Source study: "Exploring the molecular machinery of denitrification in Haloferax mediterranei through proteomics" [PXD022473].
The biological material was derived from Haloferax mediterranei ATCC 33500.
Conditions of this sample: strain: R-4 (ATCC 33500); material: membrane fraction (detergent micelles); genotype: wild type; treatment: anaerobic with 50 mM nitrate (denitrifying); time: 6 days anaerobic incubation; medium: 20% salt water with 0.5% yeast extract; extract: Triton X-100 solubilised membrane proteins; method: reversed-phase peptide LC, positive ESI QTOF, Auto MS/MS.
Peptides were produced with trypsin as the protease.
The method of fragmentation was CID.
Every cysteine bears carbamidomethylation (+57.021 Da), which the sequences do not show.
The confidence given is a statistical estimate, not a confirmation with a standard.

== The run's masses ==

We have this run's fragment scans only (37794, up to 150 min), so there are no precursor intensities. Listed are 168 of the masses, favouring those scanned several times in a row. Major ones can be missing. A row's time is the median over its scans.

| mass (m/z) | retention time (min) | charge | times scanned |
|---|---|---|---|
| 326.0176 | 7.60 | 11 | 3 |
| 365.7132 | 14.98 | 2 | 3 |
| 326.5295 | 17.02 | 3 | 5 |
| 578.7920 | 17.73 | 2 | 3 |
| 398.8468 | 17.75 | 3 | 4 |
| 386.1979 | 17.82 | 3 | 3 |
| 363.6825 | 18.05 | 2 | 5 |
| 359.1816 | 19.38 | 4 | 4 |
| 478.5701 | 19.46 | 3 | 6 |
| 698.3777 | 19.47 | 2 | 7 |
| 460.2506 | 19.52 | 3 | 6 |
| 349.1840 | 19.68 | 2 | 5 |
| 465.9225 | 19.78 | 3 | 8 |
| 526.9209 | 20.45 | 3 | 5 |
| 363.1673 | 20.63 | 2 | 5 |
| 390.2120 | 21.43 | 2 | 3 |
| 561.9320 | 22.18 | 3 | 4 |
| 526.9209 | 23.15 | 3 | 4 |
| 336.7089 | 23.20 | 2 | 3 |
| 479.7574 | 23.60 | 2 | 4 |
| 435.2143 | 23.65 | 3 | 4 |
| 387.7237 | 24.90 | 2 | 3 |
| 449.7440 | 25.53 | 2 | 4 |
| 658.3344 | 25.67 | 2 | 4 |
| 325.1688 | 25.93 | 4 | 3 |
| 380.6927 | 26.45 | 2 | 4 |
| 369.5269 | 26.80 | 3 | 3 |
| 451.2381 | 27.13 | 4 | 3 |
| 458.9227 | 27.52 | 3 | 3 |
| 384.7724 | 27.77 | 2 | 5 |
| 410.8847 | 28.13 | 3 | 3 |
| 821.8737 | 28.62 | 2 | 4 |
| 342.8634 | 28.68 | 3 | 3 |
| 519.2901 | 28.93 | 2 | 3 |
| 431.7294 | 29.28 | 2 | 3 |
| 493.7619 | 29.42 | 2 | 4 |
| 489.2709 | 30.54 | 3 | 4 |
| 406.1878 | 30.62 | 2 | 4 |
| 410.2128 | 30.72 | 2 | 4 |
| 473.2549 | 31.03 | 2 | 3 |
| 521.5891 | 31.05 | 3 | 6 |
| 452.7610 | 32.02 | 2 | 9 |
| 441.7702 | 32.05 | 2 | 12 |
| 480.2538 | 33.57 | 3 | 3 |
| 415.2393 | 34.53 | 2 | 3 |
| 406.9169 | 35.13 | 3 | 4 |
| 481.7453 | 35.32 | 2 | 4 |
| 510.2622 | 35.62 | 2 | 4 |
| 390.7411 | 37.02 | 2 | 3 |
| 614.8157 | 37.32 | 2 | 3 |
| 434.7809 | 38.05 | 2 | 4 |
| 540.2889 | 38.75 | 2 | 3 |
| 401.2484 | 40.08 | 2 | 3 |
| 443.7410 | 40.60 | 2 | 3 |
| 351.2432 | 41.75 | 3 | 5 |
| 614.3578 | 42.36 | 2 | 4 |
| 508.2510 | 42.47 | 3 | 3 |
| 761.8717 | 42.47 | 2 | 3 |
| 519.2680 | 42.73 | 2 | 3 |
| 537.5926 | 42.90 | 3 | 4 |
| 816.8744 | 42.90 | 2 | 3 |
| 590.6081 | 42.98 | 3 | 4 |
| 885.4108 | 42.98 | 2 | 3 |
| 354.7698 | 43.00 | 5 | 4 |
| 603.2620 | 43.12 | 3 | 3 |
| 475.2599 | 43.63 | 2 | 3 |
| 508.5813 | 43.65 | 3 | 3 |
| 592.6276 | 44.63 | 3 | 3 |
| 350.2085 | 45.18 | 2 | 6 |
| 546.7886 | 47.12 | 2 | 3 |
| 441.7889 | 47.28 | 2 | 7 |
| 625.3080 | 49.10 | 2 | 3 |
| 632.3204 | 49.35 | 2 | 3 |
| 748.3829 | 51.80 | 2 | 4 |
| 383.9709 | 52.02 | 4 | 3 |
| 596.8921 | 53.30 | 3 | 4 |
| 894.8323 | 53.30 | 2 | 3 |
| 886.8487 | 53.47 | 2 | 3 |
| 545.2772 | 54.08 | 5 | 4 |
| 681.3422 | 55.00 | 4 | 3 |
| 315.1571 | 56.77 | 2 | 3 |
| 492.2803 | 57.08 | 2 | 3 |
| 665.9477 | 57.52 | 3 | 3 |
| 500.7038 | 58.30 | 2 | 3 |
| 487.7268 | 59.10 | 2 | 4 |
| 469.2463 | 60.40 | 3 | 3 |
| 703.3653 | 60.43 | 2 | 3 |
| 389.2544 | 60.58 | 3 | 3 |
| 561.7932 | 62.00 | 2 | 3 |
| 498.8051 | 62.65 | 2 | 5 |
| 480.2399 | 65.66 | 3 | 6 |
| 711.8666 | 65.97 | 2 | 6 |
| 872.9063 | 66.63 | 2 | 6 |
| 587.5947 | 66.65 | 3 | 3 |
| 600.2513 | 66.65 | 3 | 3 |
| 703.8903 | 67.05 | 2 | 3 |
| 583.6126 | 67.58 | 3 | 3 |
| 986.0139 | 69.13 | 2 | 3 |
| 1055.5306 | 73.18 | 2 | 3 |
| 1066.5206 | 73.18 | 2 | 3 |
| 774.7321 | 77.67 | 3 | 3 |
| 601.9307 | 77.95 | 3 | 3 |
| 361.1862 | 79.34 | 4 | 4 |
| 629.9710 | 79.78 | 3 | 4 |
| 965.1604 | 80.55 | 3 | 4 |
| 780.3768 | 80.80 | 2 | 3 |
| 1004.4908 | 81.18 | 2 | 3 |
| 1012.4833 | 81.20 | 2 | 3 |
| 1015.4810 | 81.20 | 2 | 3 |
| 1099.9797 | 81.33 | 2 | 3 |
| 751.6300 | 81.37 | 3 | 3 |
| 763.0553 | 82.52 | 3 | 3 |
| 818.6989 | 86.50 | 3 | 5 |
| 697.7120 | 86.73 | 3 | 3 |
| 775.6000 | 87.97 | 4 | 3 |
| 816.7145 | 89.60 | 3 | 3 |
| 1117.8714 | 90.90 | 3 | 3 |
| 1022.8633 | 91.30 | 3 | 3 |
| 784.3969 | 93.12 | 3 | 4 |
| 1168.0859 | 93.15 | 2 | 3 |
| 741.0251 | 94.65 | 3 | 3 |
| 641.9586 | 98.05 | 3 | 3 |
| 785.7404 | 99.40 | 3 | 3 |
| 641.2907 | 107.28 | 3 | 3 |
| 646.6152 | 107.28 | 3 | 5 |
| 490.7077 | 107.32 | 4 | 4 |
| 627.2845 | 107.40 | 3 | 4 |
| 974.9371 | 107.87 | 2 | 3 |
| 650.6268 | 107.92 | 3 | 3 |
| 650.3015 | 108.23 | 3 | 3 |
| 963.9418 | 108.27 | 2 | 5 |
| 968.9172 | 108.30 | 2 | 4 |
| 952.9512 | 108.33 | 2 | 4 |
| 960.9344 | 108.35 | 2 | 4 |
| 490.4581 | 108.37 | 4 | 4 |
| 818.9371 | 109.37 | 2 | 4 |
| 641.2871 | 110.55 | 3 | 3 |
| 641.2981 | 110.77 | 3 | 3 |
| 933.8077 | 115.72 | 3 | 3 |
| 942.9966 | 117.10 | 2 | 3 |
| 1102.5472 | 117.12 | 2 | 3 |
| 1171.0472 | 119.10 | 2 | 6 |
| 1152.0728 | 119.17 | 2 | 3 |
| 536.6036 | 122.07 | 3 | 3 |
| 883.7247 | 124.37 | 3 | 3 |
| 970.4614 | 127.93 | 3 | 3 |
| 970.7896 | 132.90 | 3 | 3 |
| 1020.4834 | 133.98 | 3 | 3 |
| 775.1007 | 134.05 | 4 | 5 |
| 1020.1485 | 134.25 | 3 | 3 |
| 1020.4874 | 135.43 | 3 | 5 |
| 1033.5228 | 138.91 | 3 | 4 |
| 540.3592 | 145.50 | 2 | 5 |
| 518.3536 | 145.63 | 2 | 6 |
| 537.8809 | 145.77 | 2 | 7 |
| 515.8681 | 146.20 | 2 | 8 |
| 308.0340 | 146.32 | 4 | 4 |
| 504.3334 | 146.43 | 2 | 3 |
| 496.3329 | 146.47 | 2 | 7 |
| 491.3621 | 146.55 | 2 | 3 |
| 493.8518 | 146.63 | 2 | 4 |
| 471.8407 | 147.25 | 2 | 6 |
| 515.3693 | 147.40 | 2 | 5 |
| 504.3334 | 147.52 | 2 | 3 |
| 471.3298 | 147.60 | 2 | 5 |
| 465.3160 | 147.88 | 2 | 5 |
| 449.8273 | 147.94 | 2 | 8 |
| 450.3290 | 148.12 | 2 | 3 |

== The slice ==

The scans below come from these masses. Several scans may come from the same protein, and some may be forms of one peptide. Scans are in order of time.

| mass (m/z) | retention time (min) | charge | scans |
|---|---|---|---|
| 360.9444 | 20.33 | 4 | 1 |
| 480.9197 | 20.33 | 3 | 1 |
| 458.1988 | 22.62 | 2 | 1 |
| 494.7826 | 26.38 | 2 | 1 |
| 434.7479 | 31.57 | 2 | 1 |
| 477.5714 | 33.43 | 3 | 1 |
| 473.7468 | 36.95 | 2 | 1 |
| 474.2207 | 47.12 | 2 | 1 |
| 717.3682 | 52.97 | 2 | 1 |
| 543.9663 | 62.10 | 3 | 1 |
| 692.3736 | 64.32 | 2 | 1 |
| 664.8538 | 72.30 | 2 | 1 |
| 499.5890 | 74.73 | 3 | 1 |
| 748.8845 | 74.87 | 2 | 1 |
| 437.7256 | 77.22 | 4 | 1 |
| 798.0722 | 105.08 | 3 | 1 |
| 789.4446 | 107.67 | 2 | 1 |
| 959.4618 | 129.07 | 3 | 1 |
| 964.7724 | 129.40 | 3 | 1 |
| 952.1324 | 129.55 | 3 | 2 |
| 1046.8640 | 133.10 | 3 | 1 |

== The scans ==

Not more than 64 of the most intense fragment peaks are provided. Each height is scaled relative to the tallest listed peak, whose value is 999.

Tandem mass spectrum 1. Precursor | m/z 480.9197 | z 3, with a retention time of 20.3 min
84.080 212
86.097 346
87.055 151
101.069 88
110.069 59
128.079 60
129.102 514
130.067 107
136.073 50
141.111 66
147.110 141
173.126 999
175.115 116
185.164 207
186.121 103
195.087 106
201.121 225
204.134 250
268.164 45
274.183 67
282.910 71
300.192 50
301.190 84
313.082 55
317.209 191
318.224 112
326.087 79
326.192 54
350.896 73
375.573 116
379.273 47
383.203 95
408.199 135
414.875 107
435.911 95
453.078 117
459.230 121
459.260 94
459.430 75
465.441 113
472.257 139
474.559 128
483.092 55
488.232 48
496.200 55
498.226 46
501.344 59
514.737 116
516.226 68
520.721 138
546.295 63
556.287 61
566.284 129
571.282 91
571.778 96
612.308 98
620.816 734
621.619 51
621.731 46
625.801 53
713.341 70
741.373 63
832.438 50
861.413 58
Assignments:
  175.12 y1 +R
  546.30 y4 +DQK
  514.74 y8++
  571.28 y9++ +L
  620.82 y10++ +V
  201.12 b2 +SI
  300.19 b3 +V
  326.19 b6++ +LTH
  612.31 y10-NH3++
  173.13 a2
  84.08 immonium K-NH3
  86.10 immonium L/I
  101.07 immonium Q
  110.07 immonium H
Candidate sequences:
* SIVLTHDEDQKR (90%)

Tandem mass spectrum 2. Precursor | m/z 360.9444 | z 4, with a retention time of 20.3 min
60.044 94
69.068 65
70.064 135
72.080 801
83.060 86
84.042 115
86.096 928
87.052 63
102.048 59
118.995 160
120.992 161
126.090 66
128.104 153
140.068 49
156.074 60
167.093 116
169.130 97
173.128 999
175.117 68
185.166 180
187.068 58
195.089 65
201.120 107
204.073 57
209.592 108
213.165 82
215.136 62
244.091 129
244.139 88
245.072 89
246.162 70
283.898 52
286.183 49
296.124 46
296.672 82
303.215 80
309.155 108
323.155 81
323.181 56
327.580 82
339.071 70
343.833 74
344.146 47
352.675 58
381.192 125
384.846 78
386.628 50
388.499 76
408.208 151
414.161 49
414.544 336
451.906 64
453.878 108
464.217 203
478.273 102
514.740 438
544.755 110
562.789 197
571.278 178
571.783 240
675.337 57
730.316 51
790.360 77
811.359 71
Same neutral mass as scan 1, at another charge and at about the same time. Recurring here: scan 1's b2, y1, y8++ and y9++.
Assignments:
  175.12 y1 +R
  303.22 y2 +K
  675.34 y5 +EDQ
  790.36 y6 +D
  464.22 y7++ +H
  514.74 y8++ +T
  571.28 y9++ +L
  381.19 y9+++
  451.91 y11+++ +IV
  201.12 b2 +SI
  286.18 y2-NH3
  60.04 a1
  173.13 a2
  215.14 LT internal
  244.09 DQ internal
  72.08 immonium V
  84.04 immonium E-H2O
  86.10 immonium L/I
  571.78 y9++ iso1
Candidate sequences:
* SIVLTHDEDQKR (99%)

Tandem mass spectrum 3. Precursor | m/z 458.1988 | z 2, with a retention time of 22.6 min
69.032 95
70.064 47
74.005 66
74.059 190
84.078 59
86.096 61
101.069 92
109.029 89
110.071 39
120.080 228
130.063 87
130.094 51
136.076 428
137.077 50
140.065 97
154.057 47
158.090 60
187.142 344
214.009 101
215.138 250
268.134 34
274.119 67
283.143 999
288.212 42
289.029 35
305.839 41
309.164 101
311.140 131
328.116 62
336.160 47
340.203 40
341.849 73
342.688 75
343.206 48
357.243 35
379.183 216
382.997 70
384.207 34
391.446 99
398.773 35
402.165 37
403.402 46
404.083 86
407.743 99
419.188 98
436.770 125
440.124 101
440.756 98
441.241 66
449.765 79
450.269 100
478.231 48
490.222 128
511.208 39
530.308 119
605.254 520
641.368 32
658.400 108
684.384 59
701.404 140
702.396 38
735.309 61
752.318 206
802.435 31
Assignments:
  419.19 y3 +EDR
  490.22 y4 +A
  605.25 y5 +D
  752.32 y6 +F
  311.14 b2 +YF
  158.09 y1-NH3
  402.17 y3-NH3
  735.31 y6-NH3
  283.14 a2
  120.08 immonium F
  136.08 immonium Y
Candidate sequences:
* YFDAEDR (99%)

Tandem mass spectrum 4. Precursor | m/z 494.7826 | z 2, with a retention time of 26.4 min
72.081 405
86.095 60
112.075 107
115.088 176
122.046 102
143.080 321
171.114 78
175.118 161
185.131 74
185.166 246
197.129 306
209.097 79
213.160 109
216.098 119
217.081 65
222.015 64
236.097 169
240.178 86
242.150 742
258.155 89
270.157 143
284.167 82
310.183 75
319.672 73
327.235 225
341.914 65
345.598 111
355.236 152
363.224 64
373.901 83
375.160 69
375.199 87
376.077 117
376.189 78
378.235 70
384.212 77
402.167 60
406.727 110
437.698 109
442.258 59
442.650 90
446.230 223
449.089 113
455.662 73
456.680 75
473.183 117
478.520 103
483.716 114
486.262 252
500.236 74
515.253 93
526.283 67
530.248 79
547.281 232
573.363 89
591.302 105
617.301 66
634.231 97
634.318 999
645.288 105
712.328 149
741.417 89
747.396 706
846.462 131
Assignments:
  175.12 y1 +R
  375.20 y3 +AE
  446.23 y4 +A
  547.28 y5 +T
  634.32 y6 +S
  747.40 y7 +L
  846.46 y8 +V
  143.08 b2 +AA
  242.15 b3 +V
  355.24 b4 +L
  442.26 b5 +S
  530.25 y5-NH3
  617.30 y6-NH3
  115.09 a2
  327.24 a4
  486.26 parent-NH3++
  171.11 AV internal
  185.17 VL-CO internal
  213.16 VL internal
  72.08 immonium V
  86.10 immonium L/I
Candidate sequences:
* AAVLSTAAER (90%)

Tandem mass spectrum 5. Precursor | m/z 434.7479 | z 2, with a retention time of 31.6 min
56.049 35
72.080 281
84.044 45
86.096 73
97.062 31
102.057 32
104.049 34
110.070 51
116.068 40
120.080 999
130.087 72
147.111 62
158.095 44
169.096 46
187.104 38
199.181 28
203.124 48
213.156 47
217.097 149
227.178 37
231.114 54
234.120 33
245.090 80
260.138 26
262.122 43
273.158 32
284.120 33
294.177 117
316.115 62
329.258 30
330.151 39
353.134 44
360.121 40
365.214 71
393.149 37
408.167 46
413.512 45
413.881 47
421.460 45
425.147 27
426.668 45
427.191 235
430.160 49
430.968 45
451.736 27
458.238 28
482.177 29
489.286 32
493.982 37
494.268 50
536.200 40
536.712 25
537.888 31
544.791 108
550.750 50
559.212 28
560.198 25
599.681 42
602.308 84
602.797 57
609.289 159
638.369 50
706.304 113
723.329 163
Assignments:
  638.37 y5
  231.11 b2 +MV
  458.24 b4 +NL
  158.10 y1-NH3
  203.12 a2
  72.08 immonium V
  86.10 immonium L/I
  110.07 immonium H
Candidate sequences:
* MVNLHVR (80%)
* something else (20%)

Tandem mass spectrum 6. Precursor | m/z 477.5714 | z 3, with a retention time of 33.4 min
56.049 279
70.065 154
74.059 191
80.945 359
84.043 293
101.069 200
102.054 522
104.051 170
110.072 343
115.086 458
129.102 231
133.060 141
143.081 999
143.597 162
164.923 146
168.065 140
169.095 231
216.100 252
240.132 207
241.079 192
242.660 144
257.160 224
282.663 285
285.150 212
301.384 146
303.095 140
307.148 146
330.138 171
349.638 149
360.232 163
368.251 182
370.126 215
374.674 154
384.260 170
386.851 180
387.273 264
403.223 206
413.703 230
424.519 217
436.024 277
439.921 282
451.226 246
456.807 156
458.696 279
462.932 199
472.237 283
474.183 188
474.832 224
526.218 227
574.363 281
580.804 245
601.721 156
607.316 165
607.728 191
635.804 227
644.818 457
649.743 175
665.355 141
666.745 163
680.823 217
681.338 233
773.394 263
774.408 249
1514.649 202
Assignments:
  773.39 y7
  644.82 y11++
  143.08 b2 +AA
  413.70 b8++
  635.80 y11-H2O++
  115.09 a2
  70.07 immonium P
  84.04 immonium E-H2O
  102.05 immonium E
  104.05 immonium M
Candidate sequences:
* AAEEEKPAMDALR (90%)

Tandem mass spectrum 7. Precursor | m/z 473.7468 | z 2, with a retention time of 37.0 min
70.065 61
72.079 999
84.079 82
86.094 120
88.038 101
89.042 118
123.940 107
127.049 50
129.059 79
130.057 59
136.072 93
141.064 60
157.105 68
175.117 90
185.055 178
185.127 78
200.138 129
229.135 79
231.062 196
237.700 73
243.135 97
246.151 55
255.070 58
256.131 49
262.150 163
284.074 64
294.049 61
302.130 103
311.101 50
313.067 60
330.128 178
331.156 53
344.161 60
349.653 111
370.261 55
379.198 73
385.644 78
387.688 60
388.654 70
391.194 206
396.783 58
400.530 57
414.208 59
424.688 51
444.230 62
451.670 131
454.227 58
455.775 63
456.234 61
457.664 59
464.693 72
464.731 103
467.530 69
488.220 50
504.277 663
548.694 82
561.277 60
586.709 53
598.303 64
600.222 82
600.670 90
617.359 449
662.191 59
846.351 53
Assignments:
  175.12 y1 +R
  262.15 y2 +S
  391.19 y3 +E
  504.28 y4 +L
  617.36 y5 +L
  231.06 b2 +DD
  330.13 b3 +V
  88.04 a1
  302.13 a3
  464.73 parent-H2O++
  243.14 LE internal
  72.08 immonium V
  86.09 immonium L/I
Candidate sequences:
* DDVLLESR (99%)

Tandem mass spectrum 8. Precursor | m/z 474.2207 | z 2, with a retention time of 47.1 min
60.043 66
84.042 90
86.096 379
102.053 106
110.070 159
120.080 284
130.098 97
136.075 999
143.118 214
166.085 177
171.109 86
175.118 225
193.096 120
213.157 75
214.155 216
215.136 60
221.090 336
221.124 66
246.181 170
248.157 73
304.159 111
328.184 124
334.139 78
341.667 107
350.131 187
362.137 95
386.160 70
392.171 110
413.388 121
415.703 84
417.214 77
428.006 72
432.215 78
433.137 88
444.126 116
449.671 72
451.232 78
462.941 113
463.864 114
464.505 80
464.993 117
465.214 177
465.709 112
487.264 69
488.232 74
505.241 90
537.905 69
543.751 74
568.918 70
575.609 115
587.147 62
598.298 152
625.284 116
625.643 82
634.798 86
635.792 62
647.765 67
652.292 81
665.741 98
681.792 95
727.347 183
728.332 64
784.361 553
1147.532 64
Assignments:
  175.12 y1 +R
  304.16 y2 +E
  451.23 y3 +F
  598.30 y4 +F
  727.35 y5 +E
  784.36 y6 +G
  221.09 b2 +YG
  350.13 b3 +E
  193.10 a2
  465.21 parent-H2O++
  465.71 parent-NH3++
  334.14 GEF internal
  120.08 immonium F
  136.08 immonium Y
Candidate sequences:
* YGEFFER (99%)

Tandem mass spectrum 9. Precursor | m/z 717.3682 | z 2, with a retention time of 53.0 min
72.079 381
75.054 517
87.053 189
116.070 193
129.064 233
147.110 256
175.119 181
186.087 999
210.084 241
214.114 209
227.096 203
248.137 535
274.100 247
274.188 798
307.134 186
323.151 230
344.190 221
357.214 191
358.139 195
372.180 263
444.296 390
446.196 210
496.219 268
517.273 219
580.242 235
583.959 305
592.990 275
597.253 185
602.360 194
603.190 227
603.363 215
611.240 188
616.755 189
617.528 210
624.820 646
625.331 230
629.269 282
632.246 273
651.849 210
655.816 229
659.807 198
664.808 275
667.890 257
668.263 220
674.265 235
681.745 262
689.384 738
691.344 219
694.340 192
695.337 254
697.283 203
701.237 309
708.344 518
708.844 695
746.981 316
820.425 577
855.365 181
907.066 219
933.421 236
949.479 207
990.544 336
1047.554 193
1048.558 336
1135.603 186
Assignments:
  175.12 y1 +R
  274.19 y2 +V
  444.30 y4 +GL
  602.36 y6 +SA
  689.38 y7 +S
  820.43 y8 +M
  990.54 y10 +GL
  1047.55 y11 +G
  624.82 y13++ +NS
  186.09 b2 +GQ
  597.25 b7-NH3
  708.34 parent-H2O++
  708.84 parent-NH3++
  72.08 immonium V
Candidate sequences:
* GQNSGGLMSSAGLVR (99%)

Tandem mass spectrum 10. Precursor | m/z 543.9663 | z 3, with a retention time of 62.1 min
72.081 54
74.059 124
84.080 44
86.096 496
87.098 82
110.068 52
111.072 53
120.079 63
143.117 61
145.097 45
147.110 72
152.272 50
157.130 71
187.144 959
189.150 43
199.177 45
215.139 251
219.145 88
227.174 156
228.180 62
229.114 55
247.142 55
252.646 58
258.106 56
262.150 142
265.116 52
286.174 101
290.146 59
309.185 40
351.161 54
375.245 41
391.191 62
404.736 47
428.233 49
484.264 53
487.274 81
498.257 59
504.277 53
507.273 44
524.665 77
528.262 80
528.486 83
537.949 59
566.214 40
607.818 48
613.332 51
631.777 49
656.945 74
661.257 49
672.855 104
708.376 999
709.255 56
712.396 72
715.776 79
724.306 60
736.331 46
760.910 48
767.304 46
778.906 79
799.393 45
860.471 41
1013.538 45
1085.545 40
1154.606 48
Relative to scan 7, this peptide measures about 683.40 Da heavier. The peaks in common include that scan's y2, y3 and y4. Moved by the same mass: scan 7's b3 to 1013.54 (b9 here).
Assignments:
  262.15 y2 +SR
  391.19 y3 +E
  504.28 y4 +L
  252.65 y4++
  309.19 y5++ +L
  672.86 y11++
  708.38 y12++ +A
  215.14 b2 +TI
  286.17 b3 +A
  1013.54 b9
  507.27 b9++
  1085.55 y9-NH3
  498.26 b9-H2O++
  74.06 a1
  187.14 a2
  227.17 LL internal
  72.08 immonium V
  86.10 immonium L/I
  228.18 LL internal iso1
Candidate sequences:
* TIALERDDVLLESR (90%)

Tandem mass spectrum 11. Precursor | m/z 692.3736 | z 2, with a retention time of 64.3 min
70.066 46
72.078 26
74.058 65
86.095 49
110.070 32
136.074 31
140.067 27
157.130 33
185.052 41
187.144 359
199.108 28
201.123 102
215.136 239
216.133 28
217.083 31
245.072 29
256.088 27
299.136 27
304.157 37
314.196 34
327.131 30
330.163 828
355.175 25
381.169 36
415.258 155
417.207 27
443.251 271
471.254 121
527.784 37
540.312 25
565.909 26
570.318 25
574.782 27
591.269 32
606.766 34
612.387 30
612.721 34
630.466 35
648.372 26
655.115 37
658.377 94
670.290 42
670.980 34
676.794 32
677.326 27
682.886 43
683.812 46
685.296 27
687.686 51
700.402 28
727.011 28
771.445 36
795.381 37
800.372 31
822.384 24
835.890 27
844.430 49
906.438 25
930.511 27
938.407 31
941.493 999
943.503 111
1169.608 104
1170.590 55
Assignments:
  658.38 y6
  844.43 y8 +DA
  941.49 y9 +P
  471.25 y9++
  527.78 y10++ +I
  1169.61 y11 +D
  215.14 b2 +TI
  330.16 b3 +D
  443.25 b4 +I
  540.31 b5 +P
  187.14 a2
  415.26 a4
  70.07 immonium P
  86.10 immonium L/I
Candidate sequences:
* TIDIPDAPATLEK (90%)

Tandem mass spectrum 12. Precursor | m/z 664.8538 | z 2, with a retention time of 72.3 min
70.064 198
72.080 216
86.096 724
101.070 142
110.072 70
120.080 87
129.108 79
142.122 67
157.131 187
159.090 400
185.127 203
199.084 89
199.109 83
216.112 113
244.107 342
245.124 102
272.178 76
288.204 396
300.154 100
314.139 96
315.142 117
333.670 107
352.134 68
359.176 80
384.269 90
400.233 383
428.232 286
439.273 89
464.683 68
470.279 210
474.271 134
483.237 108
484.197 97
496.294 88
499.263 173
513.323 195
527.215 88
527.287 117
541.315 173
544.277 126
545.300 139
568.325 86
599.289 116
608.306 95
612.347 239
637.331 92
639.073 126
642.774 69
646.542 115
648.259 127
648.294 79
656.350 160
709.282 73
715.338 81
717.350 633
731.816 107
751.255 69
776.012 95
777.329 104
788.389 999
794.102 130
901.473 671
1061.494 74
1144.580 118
Assignments:
  288.20 y2 +LR
  474.27 y4 +AD
  545.30 y5 +A
  717.35 y7 +GD
  359.18 y7++
  788.39 y8 +A
  901.47 y9 +L
  544.28 y10++ +W
  1144.58 y11 +G
  608.31 y12++ +A
  185.13 b2 +LA
  428.23 b4 +GW
  541.32 b5 +L
  612.35 b6 +A
  527.29 y5-H2O
  157.13 a2
  400.23 a4
  656.35 parent-NH3++
  216.11 GW-CO internal
  244.11 GW internal
  300.15 ADL internal
  315.14 AGW internal
  86.10 immonium L/I
  159.09 immonium W
Candidate sequences:
* LAGWLAGDAADLR (99%)

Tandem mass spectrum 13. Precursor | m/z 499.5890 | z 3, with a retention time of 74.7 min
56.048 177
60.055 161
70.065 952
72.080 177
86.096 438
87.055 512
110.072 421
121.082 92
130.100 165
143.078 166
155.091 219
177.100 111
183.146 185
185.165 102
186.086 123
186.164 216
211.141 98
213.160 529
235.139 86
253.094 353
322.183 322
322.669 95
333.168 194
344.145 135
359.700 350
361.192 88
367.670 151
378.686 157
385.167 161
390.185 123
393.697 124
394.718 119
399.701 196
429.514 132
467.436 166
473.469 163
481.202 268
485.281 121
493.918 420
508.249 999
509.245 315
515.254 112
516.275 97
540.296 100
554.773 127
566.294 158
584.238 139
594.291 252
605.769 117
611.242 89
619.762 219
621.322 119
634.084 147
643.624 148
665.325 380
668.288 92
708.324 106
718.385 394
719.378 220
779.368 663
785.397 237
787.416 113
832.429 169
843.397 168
Assignments:
  322.18 y2 +FR
  508.25 y4 +GE
  718.39 y6 +PL
  359.70 y6++
  832.43 y7 +N
  566.29 y10++ +DIA
  253.09 b2 +HD
  481.20 b4 +ID
  594.29 b5 +I
  665.33 b6 +A
  333.17 b6++
  779.37 b7 +N
  390.19 b7++
  515.25 b10-NH3++
  493.92 parent-NH3+++
  186.09 AN internal
  344.15 DID internal
  70.07 immonium P
  86.10 immonium L/I
  87.06 immonium N
  110.07 immonium H
Candidate sequences:
* HDIDIANPLGEFR (99%)

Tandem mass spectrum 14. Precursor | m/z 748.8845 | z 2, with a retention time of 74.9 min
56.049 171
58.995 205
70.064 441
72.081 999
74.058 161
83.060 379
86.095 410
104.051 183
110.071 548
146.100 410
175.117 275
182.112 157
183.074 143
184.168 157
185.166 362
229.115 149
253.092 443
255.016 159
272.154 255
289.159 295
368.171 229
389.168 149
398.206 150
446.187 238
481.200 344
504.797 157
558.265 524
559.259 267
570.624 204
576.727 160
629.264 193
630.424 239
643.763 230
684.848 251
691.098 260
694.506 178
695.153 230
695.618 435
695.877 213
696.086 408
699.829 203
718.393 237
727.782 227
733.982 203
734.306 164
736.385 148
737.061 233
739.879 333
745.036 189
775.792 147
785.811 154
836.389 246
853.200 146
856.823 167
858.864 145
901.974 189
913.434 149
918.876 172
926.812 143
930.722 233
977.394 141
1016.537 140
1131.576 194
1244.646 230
The same neutral mass as scan 13, in a different charge state and at about the same time. Shared peaks include that scan's b2, b4 and y6.
Assignments:
  175.12 y1 +R
  718.39 y6
  1016.54 y9 +IAN
  1131.58 y10 +D
  1244.65 y11 +I
  253.09 b2 +HD
  481.20 b4 +ID
  739.88 parent-H2O++
  70.06 immonium P
  86.10 immonium L/I
  110.07 immonium H
Candidate sequences:
* HDIDIANPLGEFR (90%)

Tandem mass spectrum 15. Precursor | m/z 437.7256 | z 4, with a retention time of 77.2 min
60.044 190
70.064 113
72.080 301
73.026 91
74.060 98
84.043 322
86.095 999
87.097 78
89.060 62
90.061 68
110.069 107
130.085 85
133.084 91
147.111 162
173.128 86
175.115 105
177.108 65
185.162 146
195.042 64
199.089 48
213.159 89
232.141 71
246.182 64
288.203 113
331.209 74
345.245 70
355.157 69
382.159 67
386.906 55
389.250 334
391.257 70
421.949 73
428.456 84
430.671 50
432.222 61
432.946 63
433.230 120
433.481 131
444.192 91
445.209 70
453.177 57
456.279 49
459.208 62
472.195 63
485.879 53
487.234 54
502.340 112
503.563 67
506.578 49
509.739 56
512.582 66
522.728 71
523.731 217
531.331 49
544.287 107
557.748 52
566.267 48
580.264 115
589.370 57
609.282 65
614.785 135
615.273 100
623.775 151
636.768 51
Assignments: no ion series assigned
Candidate sequences: not identified

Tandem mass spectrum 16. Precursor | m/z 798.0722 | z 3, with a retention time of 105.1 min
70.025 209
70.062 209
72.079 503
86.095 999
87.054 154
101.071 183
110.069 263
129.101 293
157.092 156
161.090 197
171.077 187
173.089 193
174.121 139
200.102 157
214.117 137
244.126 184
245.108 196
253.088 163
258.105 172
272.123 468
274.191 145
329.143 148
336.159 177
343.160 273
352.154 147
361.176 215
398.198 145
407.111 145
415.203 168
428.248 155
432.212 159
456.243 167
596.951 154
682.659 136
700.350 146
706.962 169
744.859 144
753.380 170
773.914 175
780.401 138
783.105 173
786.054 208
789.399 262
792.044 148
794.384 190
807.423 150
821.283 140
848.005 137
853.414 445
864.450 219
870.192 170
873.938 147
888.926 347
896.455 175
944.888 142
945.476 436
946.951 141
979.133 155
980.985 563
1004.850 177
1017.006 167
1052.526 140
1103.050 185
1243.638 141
Assignments:
  864.45 y8
  1243.64 y11 +LEH
  753.38 y13++ +FD
  853.41 y15++ +EA
  888.93 y16++ +A
  945.48 y17++ +L
  980.99 y18++ +A
  361.18 b4
  432.21 b5 +A
  744.86 y13-NH3++
  171.08 b2-H2O
  272.12 b3-H2O
  343.16 b4-H2O
  161.09 a2
  86.10 immonium L/I
  110.07 immonium H
Candidate sequences:
* STTAAALAEAFDLEHISGGDIFR (90%)

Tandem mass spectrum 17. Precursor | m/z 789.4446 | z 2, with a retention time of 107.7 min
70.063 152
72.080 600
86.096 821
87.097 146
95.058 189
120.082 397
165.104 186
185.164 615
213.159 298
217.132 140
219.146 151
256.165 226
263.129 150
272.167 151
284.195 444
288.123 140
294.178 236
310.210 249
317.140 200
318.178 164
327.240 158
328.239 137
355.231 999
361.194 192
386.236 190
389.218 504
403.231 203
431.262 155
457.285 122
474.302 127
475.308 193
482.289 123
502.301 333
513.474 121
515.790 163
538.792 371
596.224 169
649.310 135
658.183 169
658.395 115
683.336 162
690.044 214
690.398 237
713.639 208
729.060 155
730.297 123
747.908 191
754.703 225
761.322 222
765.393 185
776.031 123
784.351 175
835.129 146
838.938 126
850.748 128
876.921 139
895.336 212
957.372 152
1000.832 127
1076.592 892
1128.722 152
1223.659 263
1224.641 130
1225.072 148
Assignments:
  361.19 y2 +WR
  765.39 y6
  1076.59 y9 +PTI
  538.79 y9++
  1223.66 y10 +F
  213.16 b2 +VI
  284.20 b3 +A
  355.23 b4 +A
  502.30 b5 +F
  649.31 y5-NH3
  185.16 a2
  474.30 a5
  256.17 IAA internal
  403.23 IAAF internal
  70.06 immonium P
  72.08 immonium V
  86.10 immonium L/I
  120.08 immonium F
Candidate sequences:
* VIAAFPTIVAAYWR (90%)

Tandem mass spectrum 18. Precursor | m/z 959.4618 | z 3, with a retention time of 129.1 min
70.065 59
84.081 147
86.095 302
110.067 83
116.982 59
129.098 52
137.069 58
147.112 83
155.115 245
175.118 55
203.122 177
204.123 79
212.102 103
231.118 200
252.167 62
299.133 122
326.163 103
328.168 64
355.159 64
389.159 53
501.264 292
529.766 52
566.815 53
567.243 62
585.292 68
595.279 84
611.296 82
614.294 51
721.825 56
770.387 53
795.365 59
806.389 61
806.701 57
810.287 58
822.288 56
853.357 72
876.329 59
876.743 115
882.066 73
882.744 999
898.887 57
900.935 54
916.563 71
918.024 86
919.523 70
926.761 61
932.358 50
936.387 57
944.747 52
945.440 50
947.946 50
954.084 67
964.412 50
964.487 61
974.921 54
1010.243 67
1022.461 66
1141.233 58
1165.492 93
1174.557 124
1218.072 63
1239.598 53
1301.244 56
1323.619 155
Assignments:
  147.11 y1 +K
  501.26 y5
  945.44 y9
  529.77 y10++ +L
  1174.56 y21++
  1218.07 y22++ +S
  1323.62 y24++ +PN
  882.74 y24+++
  231.12 b2 +VM
  328.17 b3 +P
  203.12 a2
  299.13 PNS internal
  355.16 PEGA internal
  70.07 immonium P
  84.08 immonium K-NH3
  86.10 immonium L/I
Candidate sequences:
* VMPNSPELDLDDLEDLLEDSLPEGAK with a sodium ion in place of a proton (+21.982 Da); the site is not settled (40%)
* something else (60%)

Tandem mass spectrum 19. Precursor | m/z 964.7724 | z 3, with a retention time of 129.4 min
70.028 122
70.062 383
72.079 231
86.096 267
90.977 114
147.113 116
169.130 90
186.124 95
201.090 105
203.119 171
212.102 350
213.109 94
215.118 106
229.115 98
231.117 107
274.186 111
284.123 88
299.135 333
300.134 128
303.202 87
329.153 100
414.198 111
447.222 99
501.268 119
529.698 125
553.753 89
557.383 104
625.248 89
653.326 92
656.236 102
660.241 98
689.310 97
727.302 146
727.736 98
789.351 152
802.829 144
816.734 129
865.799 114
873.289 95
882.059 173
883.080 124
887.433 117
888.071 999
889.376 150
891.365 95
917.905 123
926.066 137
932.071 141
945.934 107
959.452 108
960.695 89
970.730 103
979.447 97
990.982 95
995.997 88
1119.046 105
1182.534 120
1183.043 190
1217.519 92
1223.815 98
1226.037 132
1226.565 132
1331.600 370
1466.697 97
Assignments:
  147.11 y1 +K
  501.27 y5
  1182.53 y21++
  1226.04 y22++ +S
  1331.60 y24++ +PN
  888.07 y24+++
  231.12 b2 +VM
  1217.52 y22-NH3++
  213.11 b2-H2O
  203.12 a2
  284.12 PEG internal
  299.14 PNS internal
  70.06 immonium P
  72.08 immonium V
  86.10 immonium L/I
  1183.04 y21++ iso1
Candidate sequences:
* VMPNSPELDLDDLEDLLEDSLPEGAK and a calcium ion in place of two protons (+37.947 Da), position not fixed by the fragments (25%)
* something else (75%)

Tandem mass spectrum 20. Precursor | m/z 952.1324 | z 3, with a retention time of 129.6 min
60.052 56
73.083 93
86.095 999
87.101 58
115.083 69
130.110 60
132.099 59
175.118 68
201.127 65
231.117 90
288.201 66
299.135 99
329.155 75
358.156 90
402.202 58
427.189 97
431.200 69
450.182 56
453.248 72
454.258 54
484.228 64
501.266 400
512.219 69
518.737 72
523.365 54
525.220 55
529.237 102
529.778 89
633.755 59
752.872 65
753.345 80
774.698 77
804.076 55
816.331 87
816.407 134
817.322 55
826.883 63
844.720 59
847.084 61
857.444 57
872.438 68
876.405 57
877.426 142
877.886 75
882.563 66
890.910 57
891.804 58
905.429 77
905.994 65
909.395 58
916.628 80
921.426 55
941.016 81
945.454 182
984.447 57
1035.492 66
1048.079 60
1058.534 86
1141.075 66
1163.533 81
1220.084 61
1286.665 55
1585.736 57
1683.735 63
Assignments:
  501.27 y5
  816.41 y8 +DSL
  945.45 y9 +E
  1058.53 y10 +L
  529.78 y10++
  1286.67 y12 +DL
  231.12 b2 +VM
  529.24 b5 +PNS
  1683.74 b15
  201.13 y2-NH3
  512.22 b5-NH3
  299.14 PNS internal
  86.10 immonium L/I
Candidate sequences:
* VMPNSPELDLDDLEDLLEDSLPEGAK (90%)

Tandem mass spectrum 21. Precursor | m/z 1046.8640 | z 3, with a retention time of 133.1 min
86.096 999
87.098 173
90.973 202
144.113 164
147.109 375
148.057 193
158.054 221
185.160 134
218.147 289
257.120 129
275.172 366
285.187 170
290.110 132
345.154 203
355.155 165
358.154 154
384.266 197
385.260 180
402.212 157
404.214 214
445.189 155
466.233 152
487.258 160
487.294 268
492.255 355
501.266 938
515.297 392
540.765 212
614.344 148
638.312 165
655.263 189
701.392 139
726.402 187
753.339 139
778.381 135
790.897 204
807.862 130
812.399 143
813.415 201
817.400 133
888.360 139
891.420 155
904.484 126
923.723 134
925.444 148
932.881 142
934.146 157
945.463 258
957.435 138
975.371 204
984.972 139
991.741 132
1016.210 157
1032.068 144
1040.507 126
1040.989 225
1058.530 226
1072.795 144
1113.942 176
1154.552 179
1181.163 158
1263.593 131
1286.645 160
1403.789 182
Compared with scan 20, the neutral mass is about 284.19 Da heavier. Shared peaks include that scan's y5, y9, y10 and y12. Moved by the same mass: scan 20's b5 to 813.42 (b7 here).
Assignments:
  218.15 y2 +AK
  275.17 y3 +G
  404.21 y4 +E
  501.27 y5 +P
  614.34 y6 +L
  701.39 y7 +S
  945.46 y9 +ED
  1058.53 y10 +L
  1286.65 y12 +DL
  285.19 b2 +IK(carb)
  384.27 b3 +V
  515.30 b4 +M
  726.40 b6 +PN
  813.42 b7 +S
  1040.99 b18++
  1040.51 y10-H2O
  984.97 y18-H2O++
  1154.55 y21-H2O++
  445.19 LEDS internal
  638.31 PNSPEL internal
  86.10 immonium L/I
  87.10 immonium L/I iso1
Candidate sequences:
* IK(carb)VMPNSPELDLDDLEDLLEDSLPEGAK (60%)
* (carb)-IKVMPNSPELDLDDLEDLLEDSLPEGAK (30%)
The peaks do not settle the modification site.

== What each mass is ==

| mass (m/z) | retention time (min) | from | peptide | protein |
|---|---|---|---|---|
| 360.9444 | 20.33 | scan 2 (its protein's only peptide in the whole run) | SIVLTHDEDQKR | msrA (rests on one peptide) |
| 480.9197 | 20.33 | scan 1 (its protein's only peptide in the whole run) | SIVLTHDEDQKR | msrA (rests on one peptide) |
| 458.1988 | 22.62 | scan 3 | YFDAEDR | secG |
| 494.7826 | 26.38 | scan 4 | AAVLSTAAER | gltA |
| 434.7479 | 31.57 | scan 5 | MVNLHVR (uncertain) | Uncharacterized protein (I3R729), if the peptide is right |
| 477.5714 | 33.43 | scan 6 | AAEEEKPAMDALR | gltA |
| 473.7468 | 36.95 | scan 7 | DDVLLESR | cmk |
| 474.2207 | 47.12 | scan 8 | YGEFFER | Uncharacterized protein (I3R729) |
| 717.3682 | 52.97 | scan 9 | GQNSGGLMSSAGLVR | secG |
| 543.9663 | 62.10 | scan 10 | TIALERDDVLLESR | cmk |
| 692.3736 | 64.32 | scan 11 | TIDIPDAPATLEK | Uncharacterized protein (I3R729) |
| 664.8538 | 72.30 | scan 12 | LAGWLAGDAADLR | cmk |
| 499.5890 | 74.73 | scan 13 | HDIDIANPLGEFR | Uncharacterized protein (I3R729) |
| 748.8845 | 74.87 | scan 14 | HDIDIANPLGEFR | Uncharacterized protein (I3R729) |
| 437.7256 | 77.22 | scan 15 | unknown | - |
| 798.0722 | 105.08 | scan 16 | STTAAALAEAFDLEHISGGDIFR | cmk |
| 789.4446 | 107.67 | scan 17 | VIAAFPTIVAAYWR | gltA |
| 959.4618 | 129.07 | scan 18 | VMPNSPELDLDDLEDLLEDSLPEGAK with a sodium ion in place of a proton (+21.982 Da) (unlocalised) (only a guess) | tef1B, if the peptide is right |
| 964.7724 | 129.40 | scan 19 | VMPNSPELDLDDLEDLLEDSLPEGAK, carrying a calcium ion in place of two protons (+37.947 Da) at an undetermined site (only a guess) | tef1B, if the peptide is right |
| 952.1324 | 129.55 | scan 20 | VMPNSPELDLDDLEDLLEDSLPEGAK | tef1B |
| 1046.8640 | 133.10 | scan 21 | IK(carb)VMPNSPELDLDDLEDLLEDSLPEGAK (site uncertain) | tef1B |

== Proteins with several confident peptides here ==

- Scans 3 and 9: 2 peptides of Preprotein translocase subunit SecG (secG, I3R1M8). These scans cover residues 4-25 of its 54 residues.
- Scans 4, 6 and 17: 3 peptides of Citrate synthase (gltA, I3RAN4). These scans cover residues 88-100, 122-135 and 266-275 of its 377 residues.
- Scans 7, 10, 12 and 16: 4 peptides of Cytidylate kinase (cmk, I3R7I0). These scans cover residues 14-36 and 69-95 of its 192 residues.
- Scans 8, 11, 13 and 14: 3 peptides of Uncharacterized protein (HFX_2352, I3R729). These scans cover residues 112-144 of its 200 residues. Scan 5 may belong here too.
- Scans 20 and 21: 2 peptides of Elongation factor 1-beta (tef1B, I3R880). These scans cover residues 8-35 of its 88 residues. Scans 18 and 19 may belong here too.